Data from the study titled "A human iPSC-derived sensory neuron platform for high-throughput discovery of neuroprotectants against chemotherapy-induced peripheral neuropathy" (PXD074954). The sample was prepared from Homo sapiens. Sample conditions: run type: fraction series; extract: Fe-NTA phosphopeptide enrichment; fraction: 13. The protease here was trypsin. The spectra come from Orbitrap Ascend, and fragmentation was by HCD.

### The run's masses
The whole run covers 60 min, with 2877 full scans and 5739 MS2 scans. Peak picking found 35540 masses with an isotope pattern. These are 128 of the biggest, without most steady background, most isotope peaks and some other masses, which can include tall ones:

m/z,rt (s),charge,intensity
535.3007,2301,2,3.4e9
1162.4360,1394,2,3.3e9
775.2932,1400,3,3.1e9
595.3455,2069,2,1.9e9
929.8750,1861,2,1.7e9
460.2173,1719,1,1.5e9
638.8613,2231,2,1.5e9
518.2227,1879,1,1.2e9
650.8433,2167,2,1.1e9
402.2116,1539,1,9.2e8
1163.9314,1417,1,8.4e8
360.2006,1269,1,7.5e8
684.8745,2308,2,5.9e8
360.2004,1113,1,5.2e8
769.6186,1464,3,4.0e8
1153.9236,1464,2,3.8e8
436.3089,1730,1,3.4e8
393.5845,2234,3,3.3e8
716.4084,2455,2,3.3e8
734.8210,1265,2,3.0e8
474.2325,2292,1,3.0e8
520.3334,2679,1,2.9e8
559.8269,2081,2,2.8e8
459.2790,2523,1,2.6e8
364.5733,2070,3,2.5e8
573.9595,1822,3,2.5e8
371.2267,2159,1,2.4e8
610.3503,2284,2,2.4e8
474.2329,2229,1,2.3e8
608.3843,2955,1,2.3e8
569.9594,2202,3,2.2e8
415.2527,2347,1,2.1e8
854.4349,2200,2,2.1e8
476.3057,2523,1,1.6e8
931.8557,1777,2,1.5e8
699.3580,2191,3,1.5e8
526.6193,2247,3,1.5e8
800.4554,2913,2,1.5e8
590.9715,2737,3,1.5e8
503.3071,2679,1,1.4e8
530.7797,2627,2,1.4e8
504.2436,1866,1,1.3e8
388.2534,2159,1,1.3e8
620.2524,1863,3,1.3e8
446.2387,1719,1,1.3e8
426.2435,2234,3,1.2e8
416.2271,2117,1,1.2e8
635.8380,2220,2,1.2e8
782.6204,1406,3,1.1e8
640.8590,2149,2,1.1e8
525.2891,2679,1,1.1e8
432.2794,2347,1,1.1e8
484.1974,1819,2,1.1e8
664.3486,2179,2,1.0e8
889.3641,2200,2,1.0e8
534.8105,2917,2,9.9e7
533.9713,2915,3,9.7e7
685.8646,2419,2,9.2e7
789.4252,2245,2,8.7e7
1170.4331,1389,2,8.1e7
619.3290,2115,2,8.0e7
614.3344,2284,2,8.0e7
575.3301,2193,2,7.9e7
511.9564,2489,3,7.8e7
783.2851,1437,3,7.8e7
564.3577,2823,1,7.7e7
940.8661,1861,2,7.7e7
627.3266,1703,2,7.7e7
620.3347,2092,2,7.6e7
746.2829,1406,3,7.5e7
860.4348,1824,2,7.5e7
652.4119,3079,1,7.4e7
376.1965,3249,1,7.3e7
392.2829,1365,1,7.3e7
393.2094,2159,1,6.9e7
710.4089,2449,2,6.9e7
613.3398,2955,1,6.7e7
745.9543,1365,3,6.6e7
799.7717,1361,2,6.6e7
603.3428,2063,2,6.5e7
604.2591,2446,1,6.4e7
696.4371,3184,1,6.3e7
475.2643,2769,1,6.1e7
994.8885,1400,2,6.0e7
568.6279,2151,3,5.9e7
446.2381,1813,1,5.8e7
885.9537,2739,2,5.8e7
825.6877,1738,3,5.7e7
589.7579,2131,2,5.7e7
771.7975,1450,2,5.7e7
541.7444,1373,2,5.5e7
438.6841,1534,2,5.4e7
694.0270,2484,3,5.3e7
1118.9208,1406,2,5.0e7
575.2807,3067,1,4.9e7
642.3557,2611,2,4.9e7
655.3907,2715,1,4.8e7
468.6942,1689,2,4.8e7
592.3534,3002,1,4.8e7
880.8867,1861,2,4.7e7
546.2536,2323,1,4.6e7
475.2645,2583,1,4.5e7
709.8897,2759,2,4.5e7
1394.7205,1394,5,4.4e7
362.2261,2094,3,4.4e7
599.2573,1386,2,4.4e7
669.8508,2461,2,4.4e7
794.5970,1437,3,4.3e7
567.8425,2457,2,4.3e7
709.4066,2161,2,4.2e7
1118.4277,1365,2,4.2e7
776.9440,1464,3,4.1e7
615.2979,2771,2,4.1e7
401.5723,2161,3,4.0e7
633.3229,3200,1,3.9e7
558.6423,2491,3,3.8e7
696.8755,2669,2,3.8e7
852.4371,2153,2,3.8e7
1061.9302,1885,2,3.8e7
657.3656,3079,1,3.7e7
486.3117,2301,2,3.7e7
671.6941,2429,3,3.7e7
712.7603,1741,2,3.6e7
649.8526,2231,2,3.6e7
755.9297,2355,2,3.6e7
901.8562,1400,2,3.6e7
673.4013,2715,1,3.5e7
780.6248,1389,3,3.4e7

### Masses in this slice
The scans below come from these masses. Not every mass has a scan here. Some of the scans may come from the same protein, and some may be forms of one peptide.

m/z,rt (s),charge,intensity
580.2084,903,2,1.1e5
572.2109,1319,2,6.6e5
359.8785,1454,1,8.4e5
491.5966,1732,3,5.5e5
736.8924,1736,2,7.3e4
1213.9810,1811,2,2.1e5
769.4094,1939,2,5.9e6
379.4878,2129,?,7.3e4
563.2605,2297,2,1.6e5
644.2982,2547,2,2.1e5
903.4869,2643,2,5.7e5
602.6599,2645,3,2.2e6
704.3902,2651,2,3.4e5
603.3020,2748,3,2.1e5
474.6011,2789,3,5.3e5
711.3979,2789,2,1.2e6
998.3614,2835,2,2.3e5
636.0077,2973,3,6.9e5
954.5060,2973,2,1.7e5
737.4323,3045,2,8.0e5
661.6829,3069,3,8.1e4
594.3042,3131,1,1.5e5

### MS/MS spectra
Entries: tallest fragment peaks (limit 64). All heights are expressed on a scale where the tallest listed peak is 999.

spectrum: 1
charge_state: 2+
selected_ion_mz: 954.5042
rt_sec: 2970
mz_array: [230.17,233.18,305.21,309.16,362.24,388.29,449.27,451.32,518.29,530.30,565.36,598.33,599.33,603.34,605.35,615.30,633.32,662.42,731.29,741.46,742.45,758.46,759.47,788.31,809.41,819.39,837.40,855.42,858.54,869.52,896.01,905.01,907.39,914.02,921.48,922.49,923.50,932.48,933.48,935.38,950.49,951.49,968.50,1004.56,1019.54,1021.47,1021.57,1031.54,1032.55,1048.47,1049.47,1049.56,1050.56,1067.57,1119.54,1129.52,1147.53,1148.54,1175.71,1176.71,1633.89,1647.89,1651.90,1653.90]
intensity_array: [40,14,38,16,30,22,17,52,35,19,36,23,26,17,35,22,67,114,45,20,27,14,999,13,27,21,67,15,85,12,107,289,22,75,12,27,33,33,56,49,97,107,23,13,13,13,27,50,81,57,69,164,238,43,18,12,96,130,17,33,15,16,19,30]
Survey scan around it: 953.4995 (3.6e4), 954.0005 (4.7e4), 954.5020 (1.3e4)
Suggested sequence: (tmtpro)-GSS(ph)DGFIVPPNK(tmtpro) selected as M+2
Estimated confidence: probable, 95%
Protein: Adhesion G protein-coupled receptor L3 (ADGRL3, Q9HAR2)
Ion assignments:
whole tag: 305.21
internal-PPN: 309.16
b1: 362.24
b2: 449.27
y1: 451.32
b3-H3PO4: 518.29
y2: 565.36
b4-H3PO4: 633.32
y3: 662.42
b4: 731.29
y4-H2O: 741.46
y4-NH3: 742.45
y4: 759.47
b5: 788.31
b6-H3PO4: 837.40
y5: 858.54
a6: 907.39
b6: 935.38
b7-H3PO4: 950.49
b7-H3PO4 M+1: 951.49
b7: 1048.47
b7 M+1: 1049.47
b8-H3PO4: 1049.56
b8-H3PO4 M+1: 1050.56
a8: 1119.54
b8-H2O: 1129.52
b8: 1147.53
b8 M+1: 1148.54
y8: 1175.71
y8 M+1: 1176.71

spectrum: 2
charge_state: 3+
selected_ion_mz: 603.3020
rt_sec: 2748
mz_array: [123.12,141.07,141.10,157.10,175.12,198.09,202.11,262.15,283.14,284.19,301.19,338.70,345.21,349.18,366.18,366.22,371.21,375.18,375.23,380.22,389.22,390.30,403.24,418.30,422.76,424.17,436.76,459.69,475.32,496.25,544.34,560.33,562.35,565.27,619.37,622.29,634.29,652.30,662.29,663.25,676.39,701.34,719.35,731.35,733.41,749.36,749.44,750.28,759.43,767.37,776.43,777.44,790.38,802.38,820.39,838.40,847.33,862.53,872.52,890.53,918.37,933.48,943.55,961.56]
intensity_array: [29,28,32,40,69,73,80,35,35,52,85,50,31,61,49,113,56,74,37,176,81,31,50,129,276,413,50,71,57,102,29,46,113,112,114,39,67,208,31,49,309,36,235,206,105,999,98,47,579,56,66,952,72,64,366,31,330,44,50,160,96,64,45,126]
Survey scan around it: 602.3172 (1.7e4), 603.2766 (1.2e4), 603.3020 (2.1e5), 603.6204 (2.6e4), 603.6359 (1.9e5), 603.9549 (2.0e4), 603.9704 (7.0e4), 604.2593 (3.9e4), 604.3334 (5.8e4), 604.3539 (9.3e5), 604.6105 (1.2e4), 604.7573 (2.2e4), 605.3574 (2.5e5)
Suggested sequence: (tmtpro)-LGSGGTIAPSS(ph)FSSR
Estimated confidence: probable, 95%
Protein: Serine/threonine-protein kinase Nek1 (NEK1, Q96PY6)
Ion assignments:
y1: 175.12
y2: 262.15
y5-H3PO4^2: 283.14
y3: 349.18
y7-H3PO4^2: 375.18
a1: 390.30
b1: 418.30
y7^2: 424.17
y8^2: 459.69
b2: 475.32
y4: 496.25
b3-H2O: 544.34
b3: 562.35
y5-H3PO4: 565.27
b4: 619.37
y6-H3PO4: 652.30
y5: 663.25
b5: 676.39
y7-H3PO4: 749.36
y6: 750.28
b6-H2O: 759.43
b6: 777.44
y8-H3PO4: 820.39
y7: 847.33
a7: 862.53
b7-H2O: 872.52
b7: 890.53
y8: 918.37
y9-H3PO4: 933.48
b8-H2O: 943.55
b8: 961.56

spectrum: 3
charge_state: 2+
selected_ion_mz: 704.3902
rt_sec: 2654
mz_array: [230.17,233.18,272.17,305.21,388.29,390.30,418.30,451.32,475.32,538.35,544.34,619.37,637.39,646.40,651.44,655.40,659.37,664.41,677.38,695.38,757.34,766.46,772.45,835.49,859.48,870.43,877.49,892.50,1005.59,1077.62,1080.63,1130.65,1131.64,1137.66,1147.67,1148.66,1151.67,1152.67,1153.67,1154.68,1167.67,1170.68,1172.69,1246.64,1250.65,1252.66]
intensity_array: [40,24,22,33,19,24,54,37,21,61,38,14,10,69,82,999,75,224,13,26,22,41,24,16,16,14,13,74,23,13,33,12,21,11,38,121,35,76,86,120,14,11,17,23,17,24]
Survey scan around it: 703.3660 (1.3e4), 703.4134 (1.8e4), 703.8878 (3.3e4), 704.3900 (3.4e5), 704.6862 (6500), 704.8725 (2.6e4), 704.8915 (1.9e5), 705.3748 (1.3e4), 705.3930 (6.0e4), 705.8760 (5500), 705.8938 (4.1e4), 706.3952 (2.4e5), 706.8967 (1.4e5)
Suggested sequence: (tmtpro)-LGS(ph)DISK(tmtpro)
Estimated confidence: confident, 99%
Protein: Helicase MOV-10 (MOV10, Q9HCE1)
Ion assignments:
whole tag: 305.21
a1: 390.30
b1: 418.30
y1: 451.32
b2: 475.32
y2: 538.35
b3-H3PO4: 544.34
y3: 651.44
prec-H3PO4^2: 655.40
b4-H3PO4: 659.37
prec-H2O^2: 695.38
b4: 757.34
y4: 766.46
b5-H3PO4: 772.45
y5-H3PO4: 835.49
b6-H3PO4: 859.48
b5: 870.43
y6-H3PO4: 892.50

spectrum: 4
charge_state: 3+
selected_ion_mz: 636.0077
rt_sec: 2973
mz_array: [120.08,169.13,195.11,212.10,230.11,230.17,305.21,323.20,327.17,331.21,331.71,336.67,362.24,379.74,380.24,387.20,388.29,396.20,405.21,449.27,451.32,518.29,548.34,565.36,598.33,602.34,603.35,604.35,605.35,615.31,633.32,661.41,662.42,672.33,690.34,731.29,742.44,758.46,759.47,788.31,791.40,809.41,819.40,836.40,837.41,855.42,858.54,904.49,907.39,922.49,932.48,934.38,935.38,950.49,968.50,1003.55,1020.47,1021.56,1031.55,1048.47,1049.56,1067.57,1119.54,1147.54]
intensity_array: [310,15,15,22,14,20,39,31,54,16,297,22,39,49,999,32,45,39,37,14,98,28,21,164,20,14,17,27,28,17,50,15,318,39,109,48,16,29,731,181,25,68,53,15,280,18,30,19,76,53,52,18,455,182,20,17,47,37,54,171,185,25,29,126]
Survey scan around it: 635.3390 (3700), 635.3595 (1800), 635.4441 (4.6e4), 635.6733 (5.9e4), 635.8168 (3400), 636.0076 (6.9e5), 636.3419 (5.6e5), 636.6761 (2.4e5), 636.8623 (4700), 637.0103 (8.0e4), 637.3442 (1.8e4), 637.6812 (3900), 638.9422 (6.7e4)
Suggested sequence: (tmtpro)-GSS(ph)DGFIVPPNK(tmtpro)
Estimated confidence: probable, 85%
Protein: Adhesion G protein-coupled receptor L3 (ADGRL3, Q9HAR2)
Ion assignments:
immonium F: 120.08
internal-PP: 195.11
internal-PN: 212.10
whole tag: 305.21
y3-NH3^2: 323.20
y3^2: 331.71
b1: 362.24
y4^2: 380.24
b2: 449.27
y1: 451.32
b3-H3PO4: 518.29
y2-NH3: 548.34
y2: 565.36
prec-H3PO4^3: 603.35
b4-H3PO4: 633.32
y3: 662.42
b5-H3PO4: 690.34
b4: 731.29
y4-NH3: 742.44
y4: 759.47
b5: 788.31
b6-H3PO4: 837.41
y5: 858.54
a6: 907.39
b6: 935.38
b7-H3PO4: 950.49
a7: 1020.47
b7: 1048.47
b8-H3PO4: 1049.56
a8: 1119.54
b8: 1147.54

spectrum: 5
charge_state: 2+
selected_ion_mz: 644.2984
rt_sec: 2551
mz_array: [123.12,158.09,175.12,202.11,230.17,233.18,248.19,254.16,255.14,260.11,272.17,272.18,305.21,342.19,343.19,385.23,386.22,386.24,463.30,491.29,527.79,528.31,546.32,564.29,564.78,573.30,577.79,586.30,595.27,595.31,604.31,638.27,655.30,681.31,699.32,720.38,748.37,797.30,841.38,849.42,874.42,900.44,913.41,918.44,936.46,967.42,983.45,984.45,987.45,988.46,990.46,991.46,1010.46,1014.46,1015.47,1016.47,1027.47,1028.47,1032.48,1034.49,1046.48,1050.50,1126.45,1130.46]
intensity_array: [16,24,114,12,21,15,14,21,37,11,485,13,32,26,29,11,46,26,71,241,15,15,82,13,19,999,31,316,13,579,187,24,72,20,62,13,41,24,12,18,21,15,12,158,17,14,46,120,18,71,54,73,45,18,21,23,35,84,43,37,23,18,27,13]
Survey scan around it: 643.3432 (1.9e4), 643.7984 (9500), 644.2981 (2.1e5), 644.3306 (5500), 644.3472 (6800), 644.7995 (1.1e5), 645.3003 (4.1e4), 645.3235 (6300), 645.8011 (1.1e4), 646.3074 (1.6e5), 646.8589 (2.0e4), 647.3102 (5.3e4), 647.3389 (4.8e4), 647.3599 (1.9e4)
Suggested sequence: (tmtpro)-WPC(cam)TS(ph)PR
Estimated confidence: likely, 80%
Protein: Microtubule cross-linking factor 1 (MTCL1, Q9Y4B5), if the peptide is right
Ion assignments:
y1-NH3: 158.09
y1: 175.12
y2-H2O: 254.16
y2-NH3: 255.14
y2: 272.17
whole tag: 305.21
a1: 463.30
b1: 491.29
prec-H3PO4^2: 595.31
y6-H3PO4: 699.32
a3: 720.38
b3: 748.37
y6: 797.30
b4: 849.42
b5-H3PO4: 918.44

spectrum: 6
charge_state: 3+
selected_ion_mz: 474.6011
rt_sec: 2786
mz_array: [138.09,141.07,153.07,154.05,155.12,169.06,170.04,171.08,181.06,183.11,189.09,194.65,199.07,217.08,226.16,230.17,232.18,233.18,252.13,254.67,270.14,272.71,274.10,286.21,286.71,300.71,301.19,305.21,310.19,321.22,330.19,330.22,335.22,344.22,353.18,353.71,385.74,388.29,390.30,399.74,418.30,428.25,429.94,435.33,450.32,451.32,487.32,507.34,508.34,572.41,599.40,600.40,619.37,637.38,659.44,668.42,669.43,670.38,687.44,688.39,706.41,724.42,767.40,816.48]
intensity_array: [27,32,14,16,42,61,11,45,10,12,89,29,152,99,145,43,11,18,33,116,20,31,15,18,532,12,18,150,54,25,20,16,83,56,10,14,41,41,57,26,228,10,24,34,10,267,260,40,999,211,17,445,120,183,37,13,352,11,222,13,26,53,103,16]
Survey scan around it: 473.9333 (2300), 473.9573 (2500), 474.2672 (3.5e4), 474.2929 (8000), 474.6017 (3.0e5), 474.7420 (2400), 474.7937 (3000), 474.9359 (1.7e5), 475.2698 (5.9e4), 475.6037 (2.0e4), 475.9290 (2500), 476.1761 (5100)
Suggested sequence: (tmtpro)-LS(ph)LSEGK(tmtpro)
Estimated confidence: confident, 99%
Protein: Cytokine-like nuclear factor N-PAC (GLYR1, Q49A26)
Ion assignments:
internal-SE-CO: 189.09
internal-SE-H2O: 199.07
internal-SE: 217.08
y1^2: 226.16
y2^2: 254.67
internal-SEG: 274.10
whole tag: 305.21
y3-H2O^2: 310.19
y4-H2O^2: 353.71
a1: 390.30
b1: 418.30
y1: 451.32
b2-H3PO4: 487.32
y2: 508.34
b3-H3PO4: 600.40
y3-H2O: 619.37
y3: 637.38
a3: 670.38
b4-H3PO4: 687.44
y4-H2O: 706.41
y4: 724.42
b4-H2O: 767.40
b5-H3PO4: 816.48

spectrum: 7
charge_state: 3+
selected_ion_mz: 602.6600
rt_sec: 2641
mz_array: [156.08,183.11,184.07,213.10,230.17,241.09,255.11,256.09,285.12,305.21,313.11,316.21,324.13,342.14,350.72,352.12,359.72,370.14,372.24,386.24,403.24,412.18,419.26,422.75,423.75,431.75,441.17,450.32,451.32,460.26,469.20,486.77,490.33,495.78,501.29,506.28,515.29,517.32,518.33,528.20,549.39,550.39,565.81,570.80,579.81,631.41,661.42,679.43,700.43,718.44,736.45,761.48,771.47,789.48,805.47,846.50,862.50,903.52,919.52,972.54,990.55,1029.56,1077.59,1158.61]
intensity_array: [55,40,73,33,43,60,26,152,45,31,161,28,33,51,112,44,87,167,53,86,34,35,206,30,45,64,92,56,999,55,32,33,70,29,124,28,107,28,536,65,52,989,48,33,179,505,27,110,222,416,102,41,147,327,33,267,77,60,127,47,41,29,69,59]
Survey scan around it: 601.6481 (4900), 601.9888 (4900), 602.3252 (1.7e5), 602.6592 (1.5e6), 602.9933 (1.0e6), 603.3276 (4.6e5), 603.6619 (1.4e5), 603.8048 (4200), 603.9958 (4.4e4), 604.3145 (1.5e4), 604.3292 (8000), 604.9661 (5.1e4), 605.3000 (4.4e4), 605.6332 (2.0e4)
Suggested sequence: (tmtpro)-NVLSAGGS(ph)GEVK(tmtpro)
Estimated confidence: confident, 99%
Protein: Serine/threonine-protein kinase Nek1 (NEK1, Q96PY6)
Ion assignments:
whole tag: 305.21
y4-H2O^2: 359.72
y5-H3PO4^2: 403.24
b1: 419.26
y6-H3PO4^2: 431.75
y1: 451.32
y7-H3PO4^2: 460.26
a2: 490.33
y8-H3PO4^2: 495.78
b2: 518.33
y2: 550.39
b3: 631.41
y3-H2O: 661.42
y3: 679.43
b4-H2O: 700.43
b4: 718.44
y4: 736.45
a5: 761.48
b5-H2O: 771.47
b5: 789.48
y5-H3PO4: 805.47
b6: 846.50
y6-H3PO4: 862.50
b7: 903.52
y7-H3PO4: 919.52
b8-H3PO4: 972.54
y8-H3PO4: 990.55
b9-H3PO4: 1029.56
y9-H3PO4: 1077.59
b10-H3PO4: 1158.61

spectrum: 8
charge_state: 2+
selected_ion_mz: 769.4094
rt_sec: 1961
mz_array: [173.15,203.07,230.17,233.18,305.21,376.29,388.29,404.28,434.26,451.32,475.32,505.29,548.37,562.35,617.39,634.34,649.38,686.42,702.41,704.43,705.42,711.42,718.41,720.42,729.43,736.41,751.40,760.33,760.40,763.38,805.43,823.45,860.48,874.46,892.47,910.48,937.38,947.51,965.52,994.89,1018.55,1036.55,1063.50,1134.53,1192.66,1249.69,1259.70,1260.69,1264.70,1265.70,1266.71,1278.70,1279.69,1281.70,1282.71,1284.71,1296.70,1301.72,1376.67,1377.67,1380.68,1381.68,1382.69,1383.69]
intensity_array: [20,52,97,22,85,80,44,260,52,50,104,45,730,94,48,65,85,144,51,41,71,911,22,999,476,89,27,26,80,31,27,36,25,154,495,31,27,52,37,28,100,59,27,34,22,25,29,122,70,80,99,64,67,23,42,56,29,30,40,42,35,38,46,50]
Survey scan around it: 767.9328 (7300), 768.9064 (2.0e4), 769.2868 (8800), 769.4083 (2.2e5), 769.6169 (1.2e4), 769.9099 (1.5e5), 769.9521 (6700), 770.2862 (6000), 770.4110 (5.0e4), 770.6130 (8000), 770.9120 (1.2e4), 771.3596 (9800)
Suggested sequence: (tmtpro)-VASSSSS(ph)PK(tmtpro)
Estimated confidence: confident, 99%
Protein: Probable JmjC domain-containing histone demethylation protein 2C (JMJD1C, Q15652)
Ion assignments:
whole tag: 305.21
a1: 376.29
b1: 404.28
y1: 451.32
b2: 475.32
y2: 548.37
b3: 562.35
y3-H3PO4: 617.39
b4: 649.38
y4-H3PO4: 704.43
b5-H2O: 718.41
prec-H3PO4^2: 720.42
b5: 736.41
prec-H2O^2: 760.40
b6-H2O: 805.43
b6: 823.45
b7-H3PO4: 892.47
y7-H3PO4: 965.52
y8-H3PO4: 1036.55
y7: 1063.50
y8: 1134.53

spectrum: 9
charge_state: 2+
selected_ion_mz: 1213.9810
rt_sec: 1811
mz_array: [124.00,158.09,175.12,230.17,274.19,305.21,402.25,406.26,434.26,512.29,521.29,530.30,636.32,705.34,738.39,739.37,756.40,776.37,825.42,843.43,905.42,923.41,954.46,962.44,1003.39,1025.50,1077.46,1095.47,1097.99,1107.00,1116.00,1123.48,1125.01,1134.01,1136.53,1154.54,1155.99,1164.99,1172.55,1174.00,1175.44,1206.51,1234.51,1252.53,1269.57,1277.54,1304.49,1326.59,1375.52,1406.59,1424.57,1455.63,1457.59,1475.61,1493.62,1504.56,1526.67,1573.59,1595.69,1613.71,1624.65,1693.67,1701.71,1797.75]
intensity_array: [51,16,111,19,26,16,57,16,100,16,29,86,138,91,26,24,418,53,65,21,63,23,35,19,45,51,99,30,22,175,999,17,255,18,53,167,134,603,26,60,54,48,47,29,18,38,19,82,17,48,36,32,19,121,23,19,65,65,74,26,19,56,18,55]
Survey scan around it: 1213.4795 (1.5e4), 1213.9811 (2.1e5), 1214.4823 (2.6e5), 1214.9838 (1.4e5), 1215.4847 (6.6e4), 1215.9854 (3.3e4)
Suggested sequence: (tmtpro)-ESDS(ph)AEGDEAES(ph)PEQQVR
Estimated confidence: confident, 99%
Protein: DENN domain-containing protein 1A (DENND1A, Q8TEH3)
Ion assignments:
y1-NH3: 158.09
y1: 175.12
y2: 274.19
whole tag: 305.21
y3: 402.25
a1: 406.26
b1: 434.26
y4-H2O: 512.29
b2: 521.29
y4: 530.30
b3: 636.32
b4-H3PO4: 705.34
y6-H2O: 738.39
y6-NH3: 739.37
y6: 756.40
b5-H3PO4: 776.37
y7-H3PO4: 825.42
b6-H3PO4: 905.42
y8-H3PO4: 954.46
b7-H3PO4: 962.44
b6: 1003.39
y9-H3PO4: 1025.50
b8-H3PO4: 1077.46
y9: 1123.48
y10-H3PO4: 1154.54
prec-H3PO4^2: 1164.99
b8: 1175.44
b9-H3PO4: 1206.51
y10-H2O: 1234.51
y10: 1252.53
y11-H3PO4: 1269.57
b10-H3PO4: 1277.54
b9: 1304.49
y12-H3PO4: 1326.59
b10: 1375.52
b11-H3PO4: 1406.59
y12: 1424.57
y13-H3PO4: 1455.63
b11: 1504.56
y14-H3PO4: 1526.67
b12-H3PO4: 1573.59
y14: 1624.65
y15-H3PO4: 1693.67

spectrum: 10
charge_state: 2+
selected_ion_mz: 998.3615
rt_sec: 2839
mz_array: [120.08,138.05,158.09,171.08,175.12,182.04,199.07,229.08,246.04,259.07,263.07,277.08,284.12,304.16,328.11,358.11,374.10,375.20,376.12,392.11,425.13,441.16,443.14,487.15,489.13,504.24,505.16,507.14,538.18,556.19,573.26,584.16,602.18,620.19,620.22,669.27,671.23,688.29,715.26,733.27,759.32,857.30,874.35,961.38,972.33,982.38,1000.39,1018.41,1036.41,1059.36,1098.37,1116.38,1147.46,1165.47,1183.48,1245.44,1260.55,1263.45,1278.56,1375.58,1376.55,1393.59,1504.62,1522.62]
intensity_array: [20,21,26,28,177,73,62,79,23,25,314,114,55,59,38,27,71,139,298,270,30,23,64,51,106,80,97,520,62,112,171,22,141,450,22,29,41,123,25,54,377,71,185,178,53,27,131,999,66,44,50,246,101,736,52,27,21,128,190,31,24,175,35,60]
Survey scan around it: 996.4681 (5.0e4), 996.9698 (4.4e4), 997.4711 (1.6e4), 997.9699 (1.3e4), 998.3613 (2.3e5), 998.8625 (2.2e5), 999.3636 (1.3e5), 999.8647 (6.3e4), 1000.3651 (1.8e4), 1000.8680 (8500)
Suggested sequence: (ac)-ADM(ox)EDLFGSDADS(ph)EAER
Estimated confidence: confident, 99%
Protein: RNA polymerase-associated protein LEO1 (LEO1, Q8WVC0)
Ion assignments:
immonium F: 120.08
y1-NH3: 158.09
y1: 175.12
b2: 229.08
internal-M(ox)E-H2O: 259.07
internal-DM(ox): 263.07
internal-M(ox)E: 277.08
y2: 304.16
b3-H2O: 358.11
internal-DM(ox)E-H2O: 374.10
y3: 375.20
b3: 376.12
internal-DM(ox)E: 392.11
b4-CH4SO: 441.16
b4-H2O: 487.15
y4: 504.24
b4: 505.16
internal-DM(ox)ED: 507.14
b5-CH4SO: 556.19
y5-H3PO4: 573.26
b5-H2O: 602.18
b5: 620.19
b6-CH4SO: 669.27
y5: 671.23
y6-H3PO4: 688.29
b6-H2O: 715.26
b6: 733.27
y7-H3PO4: 759.32
y7: 857.30
y8-H3PO4: 874.35
y9-H3PO4: 961.38
y8: 972.33
y10-H3PO4: 1018.41
y9: 1059.36
y10-H2O: 1098.37
y10: 1116.38
y11-H3PO4: 1165.47
y11-H2O: 1245.44
y11: 1263.45
y12-H3PO4: 1278.56
y12: 1376.55
y13-H3PO4: 1393.59
y14-H3PO4: 1522.62

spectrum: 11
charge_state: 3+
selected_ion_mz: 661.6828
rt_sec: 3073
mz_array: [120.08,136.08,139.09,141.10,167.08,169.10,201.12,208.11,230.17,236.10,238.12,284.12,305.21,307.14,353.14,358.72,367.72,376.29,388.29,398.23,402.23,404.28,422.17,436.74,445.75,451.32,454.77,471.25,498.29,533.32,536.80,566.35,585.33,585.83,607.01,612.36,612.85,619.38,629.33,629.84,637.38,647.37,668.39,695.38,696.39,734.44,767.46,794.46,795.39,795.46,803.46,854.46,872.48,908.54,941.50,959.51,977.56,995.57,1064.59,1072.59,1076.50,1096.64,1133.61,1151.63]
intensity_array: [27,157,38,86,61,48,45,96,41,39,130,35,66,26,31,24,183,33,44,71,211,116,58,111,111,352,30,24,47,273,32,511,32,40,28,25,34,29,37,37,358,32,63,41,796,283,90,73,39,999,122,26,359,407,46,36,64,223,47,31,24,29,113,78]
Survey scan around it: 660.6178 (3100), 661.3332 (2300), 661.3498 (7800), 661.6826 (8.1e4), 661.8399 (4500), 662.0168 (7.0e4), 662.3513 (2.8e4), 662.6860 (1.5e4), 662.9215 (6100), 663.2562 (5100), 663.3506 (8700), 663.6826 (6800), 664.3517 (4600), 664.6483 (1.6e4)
Suggested sequence: (tmtpro)-VEYVLSSS(ph)PADK(tmtpro)
Estimated confidence: confident, 98%
Protein: Pumilio homolog 2 (PUM2, Q8TB72)
Ion assignments:
immonium Y: 136.08
internal-PA-CO: 141.10
internal-PA: 169.10
internal-LS: 201.12
internal-PAD: 284.12
whole tag: 305.21
y4-H2O^2: 358.72
y4^2: 367.72
a1: 376.29
y5-H3PO4^2: 402.23
b1: 404.28
y6-H3PO4^2: 445.75
y1: 451.32
b2: 533.32
y2: 566.35
y3-H2O: 619.38
y3: 637.38
a3: 668.39
b3: 696.39
y4: 734.44
a4: 767.46
b4: 795.46
y5-H3PO4: 803.46
b5: 908.54
b6-H2O: 977.56
b6: 995.57
b7-H2O: 1064.59
b8-H3PO4: 1151.63

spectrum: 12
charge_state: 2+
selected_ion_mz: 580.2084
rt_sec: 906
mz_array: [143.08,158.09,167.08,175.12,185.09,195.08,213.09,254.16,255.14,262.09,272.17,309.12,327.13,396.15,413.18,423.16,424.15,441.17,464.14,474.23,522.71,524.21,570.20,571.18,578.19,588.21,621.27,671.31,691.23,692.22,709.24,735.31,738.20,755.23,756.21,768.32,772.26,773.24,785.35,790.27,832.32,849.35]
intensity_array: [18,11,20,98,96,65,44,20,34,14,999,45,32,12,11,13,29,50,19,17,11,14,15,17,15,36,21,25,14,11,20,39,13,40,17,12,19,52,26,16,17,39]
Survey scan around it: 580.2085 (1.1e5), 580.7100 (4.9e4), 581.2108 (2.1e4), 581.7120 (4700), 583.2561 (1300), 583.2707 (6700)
Suggested sequence: (ac)-S(ph)TNNM(ox)SDPR
Estimated confidence: likely, 65%
Next best: (ac)-ST(ph)NNM(ox)SDPR [unlikely, 35%]
Same sequence; the site is what is uncertain.
Protein: PAT complex subunit Asterix (WDR83OS, Q9Y284)
Ion assignments (best match):
y1-NH3: 158.09
y1: 175.12
b2-H3PO4: 213.09
y2-H2O: 254.16
y2-NH3: 255.14
internal-NM(ox): 262.09
y2: 272.17
b3-H3PO4: 327.13
b4-H3PO4: 441.17
internal-NM(ox)SD: 464.14
y4: 474.23
b5-H3PO4: 588.21
y5: 621.27
y6-CH4SO: 671.31
y6: 735.31
y7-CH4SO: 785.35
b7-H3PO4: 790.27
y7-NH3: 832.32
y7: 849.35

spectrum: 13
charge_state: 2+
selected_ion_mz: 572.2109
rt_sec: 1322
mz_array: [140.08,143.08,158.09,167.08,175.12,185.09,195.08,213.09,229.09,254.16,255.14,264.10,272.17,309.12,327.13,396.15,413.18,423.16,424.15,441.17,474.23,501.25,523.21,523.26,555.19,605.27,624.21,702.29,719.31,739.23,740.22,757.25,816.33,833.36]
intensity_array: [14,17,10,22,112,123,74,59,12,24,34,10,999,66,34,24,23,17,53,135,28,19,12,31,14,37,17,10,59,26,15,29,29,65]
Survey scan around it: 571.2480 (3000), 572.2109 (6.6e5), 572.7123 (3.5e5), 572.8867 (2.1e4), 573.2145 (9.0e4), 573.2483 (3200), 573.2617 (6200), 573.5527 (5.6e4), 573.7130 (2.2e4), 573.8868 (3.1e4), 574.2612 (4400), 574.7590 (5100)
Suggested sequence: (ac)-S(ph)TNNMSDPR
Estimated confidence: likely, 75%
Next best: (ac)-ST(ph)NNMSDPR [unlikely, 25%]
Same sequence; the site is what is uncertain.
Protein: PAT complex subunit Asterix (WDR83OS, Q9Y284)
Ion assignments (best match):
y1-NH3: 158.09
y1: 175.12
b2-H3PO4: 213.09
internal-NN: 229.09
y2-H2O: 254.16
y2-NH3: 255.14
y2: 272.17
b3-H3PO4: 327.13
b4-H3PO4: 441.17
y4: 474.23
y5: 605.27
y6-NH3: 702.29
y6: 719.31
y7-NH3: 816.33
y7: 833.36

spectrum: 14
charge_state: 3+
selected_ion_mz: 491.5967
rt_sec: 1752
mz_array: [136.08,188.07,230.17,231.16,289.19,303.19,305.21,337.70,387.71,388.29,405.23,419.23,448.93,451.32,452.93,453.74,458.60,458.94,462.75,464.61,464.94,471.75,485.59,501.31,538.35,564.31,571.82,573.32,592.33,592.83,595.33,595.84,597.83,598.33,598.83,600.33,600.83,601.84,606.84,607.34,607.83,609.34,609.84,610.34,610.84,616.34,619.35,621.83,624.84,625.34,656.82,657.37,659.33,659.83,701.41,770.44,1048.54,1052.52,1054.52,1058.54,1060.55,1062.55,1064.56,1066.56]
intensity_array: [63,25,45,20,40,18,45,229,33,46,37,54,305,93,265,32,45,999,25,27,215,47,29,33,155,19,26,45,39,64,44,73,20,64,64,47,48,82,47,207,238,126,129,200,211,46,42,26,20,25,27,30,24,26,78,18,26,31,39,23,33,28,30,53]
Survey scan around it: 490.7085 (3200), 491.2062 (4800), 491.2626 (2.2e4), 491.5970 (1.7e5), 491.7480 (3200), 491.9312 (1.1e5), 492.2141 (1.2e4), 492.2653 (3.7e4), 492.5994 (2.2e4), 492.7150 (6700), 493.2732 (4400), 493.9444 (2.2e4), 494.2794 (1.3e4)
Suggested sequence: (tmtpro)-RGSS(ph)YSK(tmtpro)
Estimated confidence: probable, 90%
Protein: Histone-lysine N-methyltransferase SETD2 (SETD2, Q9BYW2)
Ion assignments:
immonium Y: 136.08
b1^2: 231.16
b3^2: 303.19
whole tag: 305.21
b4-H3PO4^2: 337.70
b5-H3PO4^2: 419.23
y1: 451.32
prec-H3PO4^3: 458.94
b6-H3PO4^2: 462.75
prec-H2O^3: 485.59
b2-NH3: 501.31
y2: 538.35
y3: 701.41
y4-H3PO4: 770.44

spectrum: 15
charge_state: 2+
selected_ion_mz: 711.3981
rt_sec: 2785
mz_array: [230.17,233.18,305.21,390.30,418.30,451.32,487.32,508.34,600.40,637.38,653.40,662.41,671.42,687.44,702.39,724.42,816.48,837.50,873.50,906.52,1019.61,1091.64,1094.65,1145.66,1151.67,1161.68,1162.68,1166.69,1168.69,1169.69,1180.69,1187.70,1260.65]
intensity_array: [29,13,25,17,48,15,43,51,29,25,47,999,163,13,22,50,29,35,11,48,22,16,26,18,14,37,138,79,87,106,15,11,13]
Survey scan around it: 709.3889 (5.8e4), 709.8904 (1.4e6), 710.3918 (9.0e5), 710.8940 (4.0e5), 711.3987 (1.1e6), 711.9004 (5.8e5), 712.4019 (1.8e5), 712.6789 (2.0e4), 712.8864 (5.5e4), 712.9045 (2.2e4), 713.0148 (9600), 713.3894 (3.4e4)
Same neutral mass as scan 6, at another charge and at about the same time. The peaks in common include scan 6's b1, y1, y2, y3 and y4.
Suggested sequence: (tmtpro)-LS(ph)LSEGK(tmtpro)
Estimated confidence: confident, 99%
Protein: Cytokine-like nuclear factor N-PAC (GLYR1, Q49A26)
Ion assignments:
whole tag: 305.21
a1: 390.30
b1: 418.30
y1: 451.32
b2-H3PO4: 487.32
y2: 508.34
b3-H3PO4: 600.40
y3: 637.38
prec-H3PO4^2: 662.41
b4-H3PO4: 687.44
prec-H2O^2: 702.39
y4: 724.42
b5-H3PO4: 816.48
y5: 837.50
b6-H3PO4: 873.50
y6-H3PO4: 906.52

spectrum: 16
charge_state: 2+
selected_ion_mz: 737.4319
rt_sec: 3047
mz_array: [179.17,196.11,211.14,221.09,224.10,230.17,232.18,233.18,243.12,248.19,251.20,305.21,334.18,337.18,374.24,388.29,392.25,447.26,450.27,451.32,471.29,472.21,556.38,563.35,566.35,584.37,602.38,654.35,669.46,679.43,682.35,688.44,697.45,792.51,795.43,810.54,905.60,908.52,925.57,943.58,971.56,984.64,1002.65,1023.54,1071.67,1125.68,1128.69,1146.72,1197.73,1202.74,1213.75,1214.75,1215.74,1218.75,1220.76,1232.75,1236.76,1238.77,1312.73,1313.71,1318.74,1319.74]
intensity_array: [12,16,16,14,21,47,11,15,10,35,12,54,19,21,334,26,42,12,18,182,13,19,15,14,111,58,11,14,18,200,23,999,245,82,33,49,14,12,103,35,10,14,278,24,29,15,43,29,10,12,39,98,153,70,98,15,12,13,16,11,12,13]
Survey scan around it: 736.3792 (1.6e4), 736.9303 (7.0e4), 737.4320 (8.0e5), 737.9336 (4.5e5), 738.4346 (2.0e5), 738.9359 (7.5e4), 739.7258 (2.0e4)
Suggested sequence: (tmtpro)-S(ph)PLIIDK(tmtpro)
Estimated confidence: confident, 99%
Protein: Probable JmjC domain-containing histone demethylation protein 2C (JMJD1C, Q15652)
Ion assignments:
internal-PL: 211.14
whole tag: 305.21
y1: 451.32
b2-H3PO4: 471.29
b1: 472.21
y2: 566.35
b3-H3PO4: 584.37
a3: 654.35
y3: 679.43
b3: 682.35
prec-H3PO4^2: 688.44
b4-H3PO4: 697.45
y4: 792.51
b4: 795.43
b5-H3PO4: 810.54
y5: 905.60
b5: 908.52
b6-H3PO4: 925.57
y6-H2O: 984.64
y6: 1002.65
b6: 1023.54

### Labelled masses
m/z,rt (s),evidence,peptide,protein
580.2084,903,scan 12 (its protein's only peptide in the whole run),(ac)-S(ph)TNNM(ox)SDPR (site uncertain),WDR83OS (rests on one peptide)
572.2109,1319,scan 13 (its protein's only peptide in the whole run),(ac)-S(ph)TNNMSDPR (site uncertain),WDR83OS (rests on one peptide)
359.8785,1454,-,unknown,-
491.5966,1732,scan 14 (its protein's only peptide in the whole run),(tmtpro)-RGSS(ph)YSK(tmtpro),SETD2 (rests on one peptide)
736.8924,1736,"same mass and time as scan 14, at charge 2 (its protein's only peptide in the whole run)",(tmtpro)-RGSS(ph)YSK(tmtpro),SETD2 (rests on one peptide)
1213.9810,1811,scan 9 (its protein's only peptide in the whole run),(tmtpro)-ESDS(ph)AEGDEAES(ph)PEQQVR,DENND1A (rests on one peptide)
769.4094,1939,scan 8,(tmtpro)-VASSSSS(ph)PK(tmtpro),JMJD1C
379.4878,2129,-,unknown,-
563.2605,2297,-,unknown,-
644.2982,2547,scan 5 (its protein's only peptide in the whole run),(tmtpro)-WPC(cam)TS(ph)PR (uncertain),"MTCL1, if the peptide is right (rests on one peptide)"
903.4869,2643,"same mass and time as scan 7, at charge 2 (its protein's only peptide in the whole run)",(tmtpro)-NVLSAGGS(ph)GEVK(tmtpro),NEK1 (rests on one peptide)
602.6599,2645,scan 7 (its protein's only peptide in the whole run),(tmtpro)-NVLSAGGS(ph)GEVK(tmtpro),NEK1 (rests on one peptide)
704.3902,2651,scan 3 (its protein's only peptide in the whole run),(tmtpro)-LGS(ph)DISK(tmtpro),MOV10 (rests on one peptide)
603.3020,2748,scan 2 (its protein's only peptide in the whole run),(tmtpro)-LGSGGTIAPSS(ph)FSSR,NEK1 (rests on one peptide)
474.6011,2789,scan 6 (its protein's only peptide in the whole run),(tmtpro)-LS(ph)LSEGK(tmtpro),GLYR1 (rests on one peptide)
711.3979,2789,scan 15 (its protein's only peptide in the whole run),(tmtpro)-LS(ph)LSEGK(tmtpro),GLYR1 (rests on one peptide)
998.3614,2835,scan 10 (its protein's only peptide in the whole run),(ac)-ADM(ox)EDLFGSDADS(ph)EAER,LEO1 (rests on one peptide)
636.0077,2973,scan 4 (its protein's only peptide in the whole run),(tmtpro)-GSS(ph)DGFIVPPNK(tmtpro),ADGRL3 (rests on one peptide)
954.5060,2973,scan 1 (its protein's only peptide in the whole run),(tmtpro)-GSS(ph)DGFIVPPNK(tmtpro) selected as M+2,ADGRL3 (rests on one peptide)
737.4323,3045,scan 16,(tmtpro)-S(ph)PLIIDK(tmtpro),JMJD1C
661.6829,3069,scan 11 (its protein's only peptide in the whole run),(tmtpro)-VEYVLSSS(ph)PADK(tmtpro),PUM2 (rests on one peptide)
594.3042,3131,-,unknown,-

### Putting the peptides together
- Scans 2 and 7: 2 peptides of Serine/threonine-protein kinase Nek1 (NEK1, Q96PY6). These scans cover residues 411-422 and 426-440 of its 1258 residues.
- Scans 8 and 16: 2 peptides of Probable JmjC domain-containing histone demethylation protein 2C (JMJD1C, Q15652). These scans cover residues 701-707 and 1052-1060 of its 2540 residues.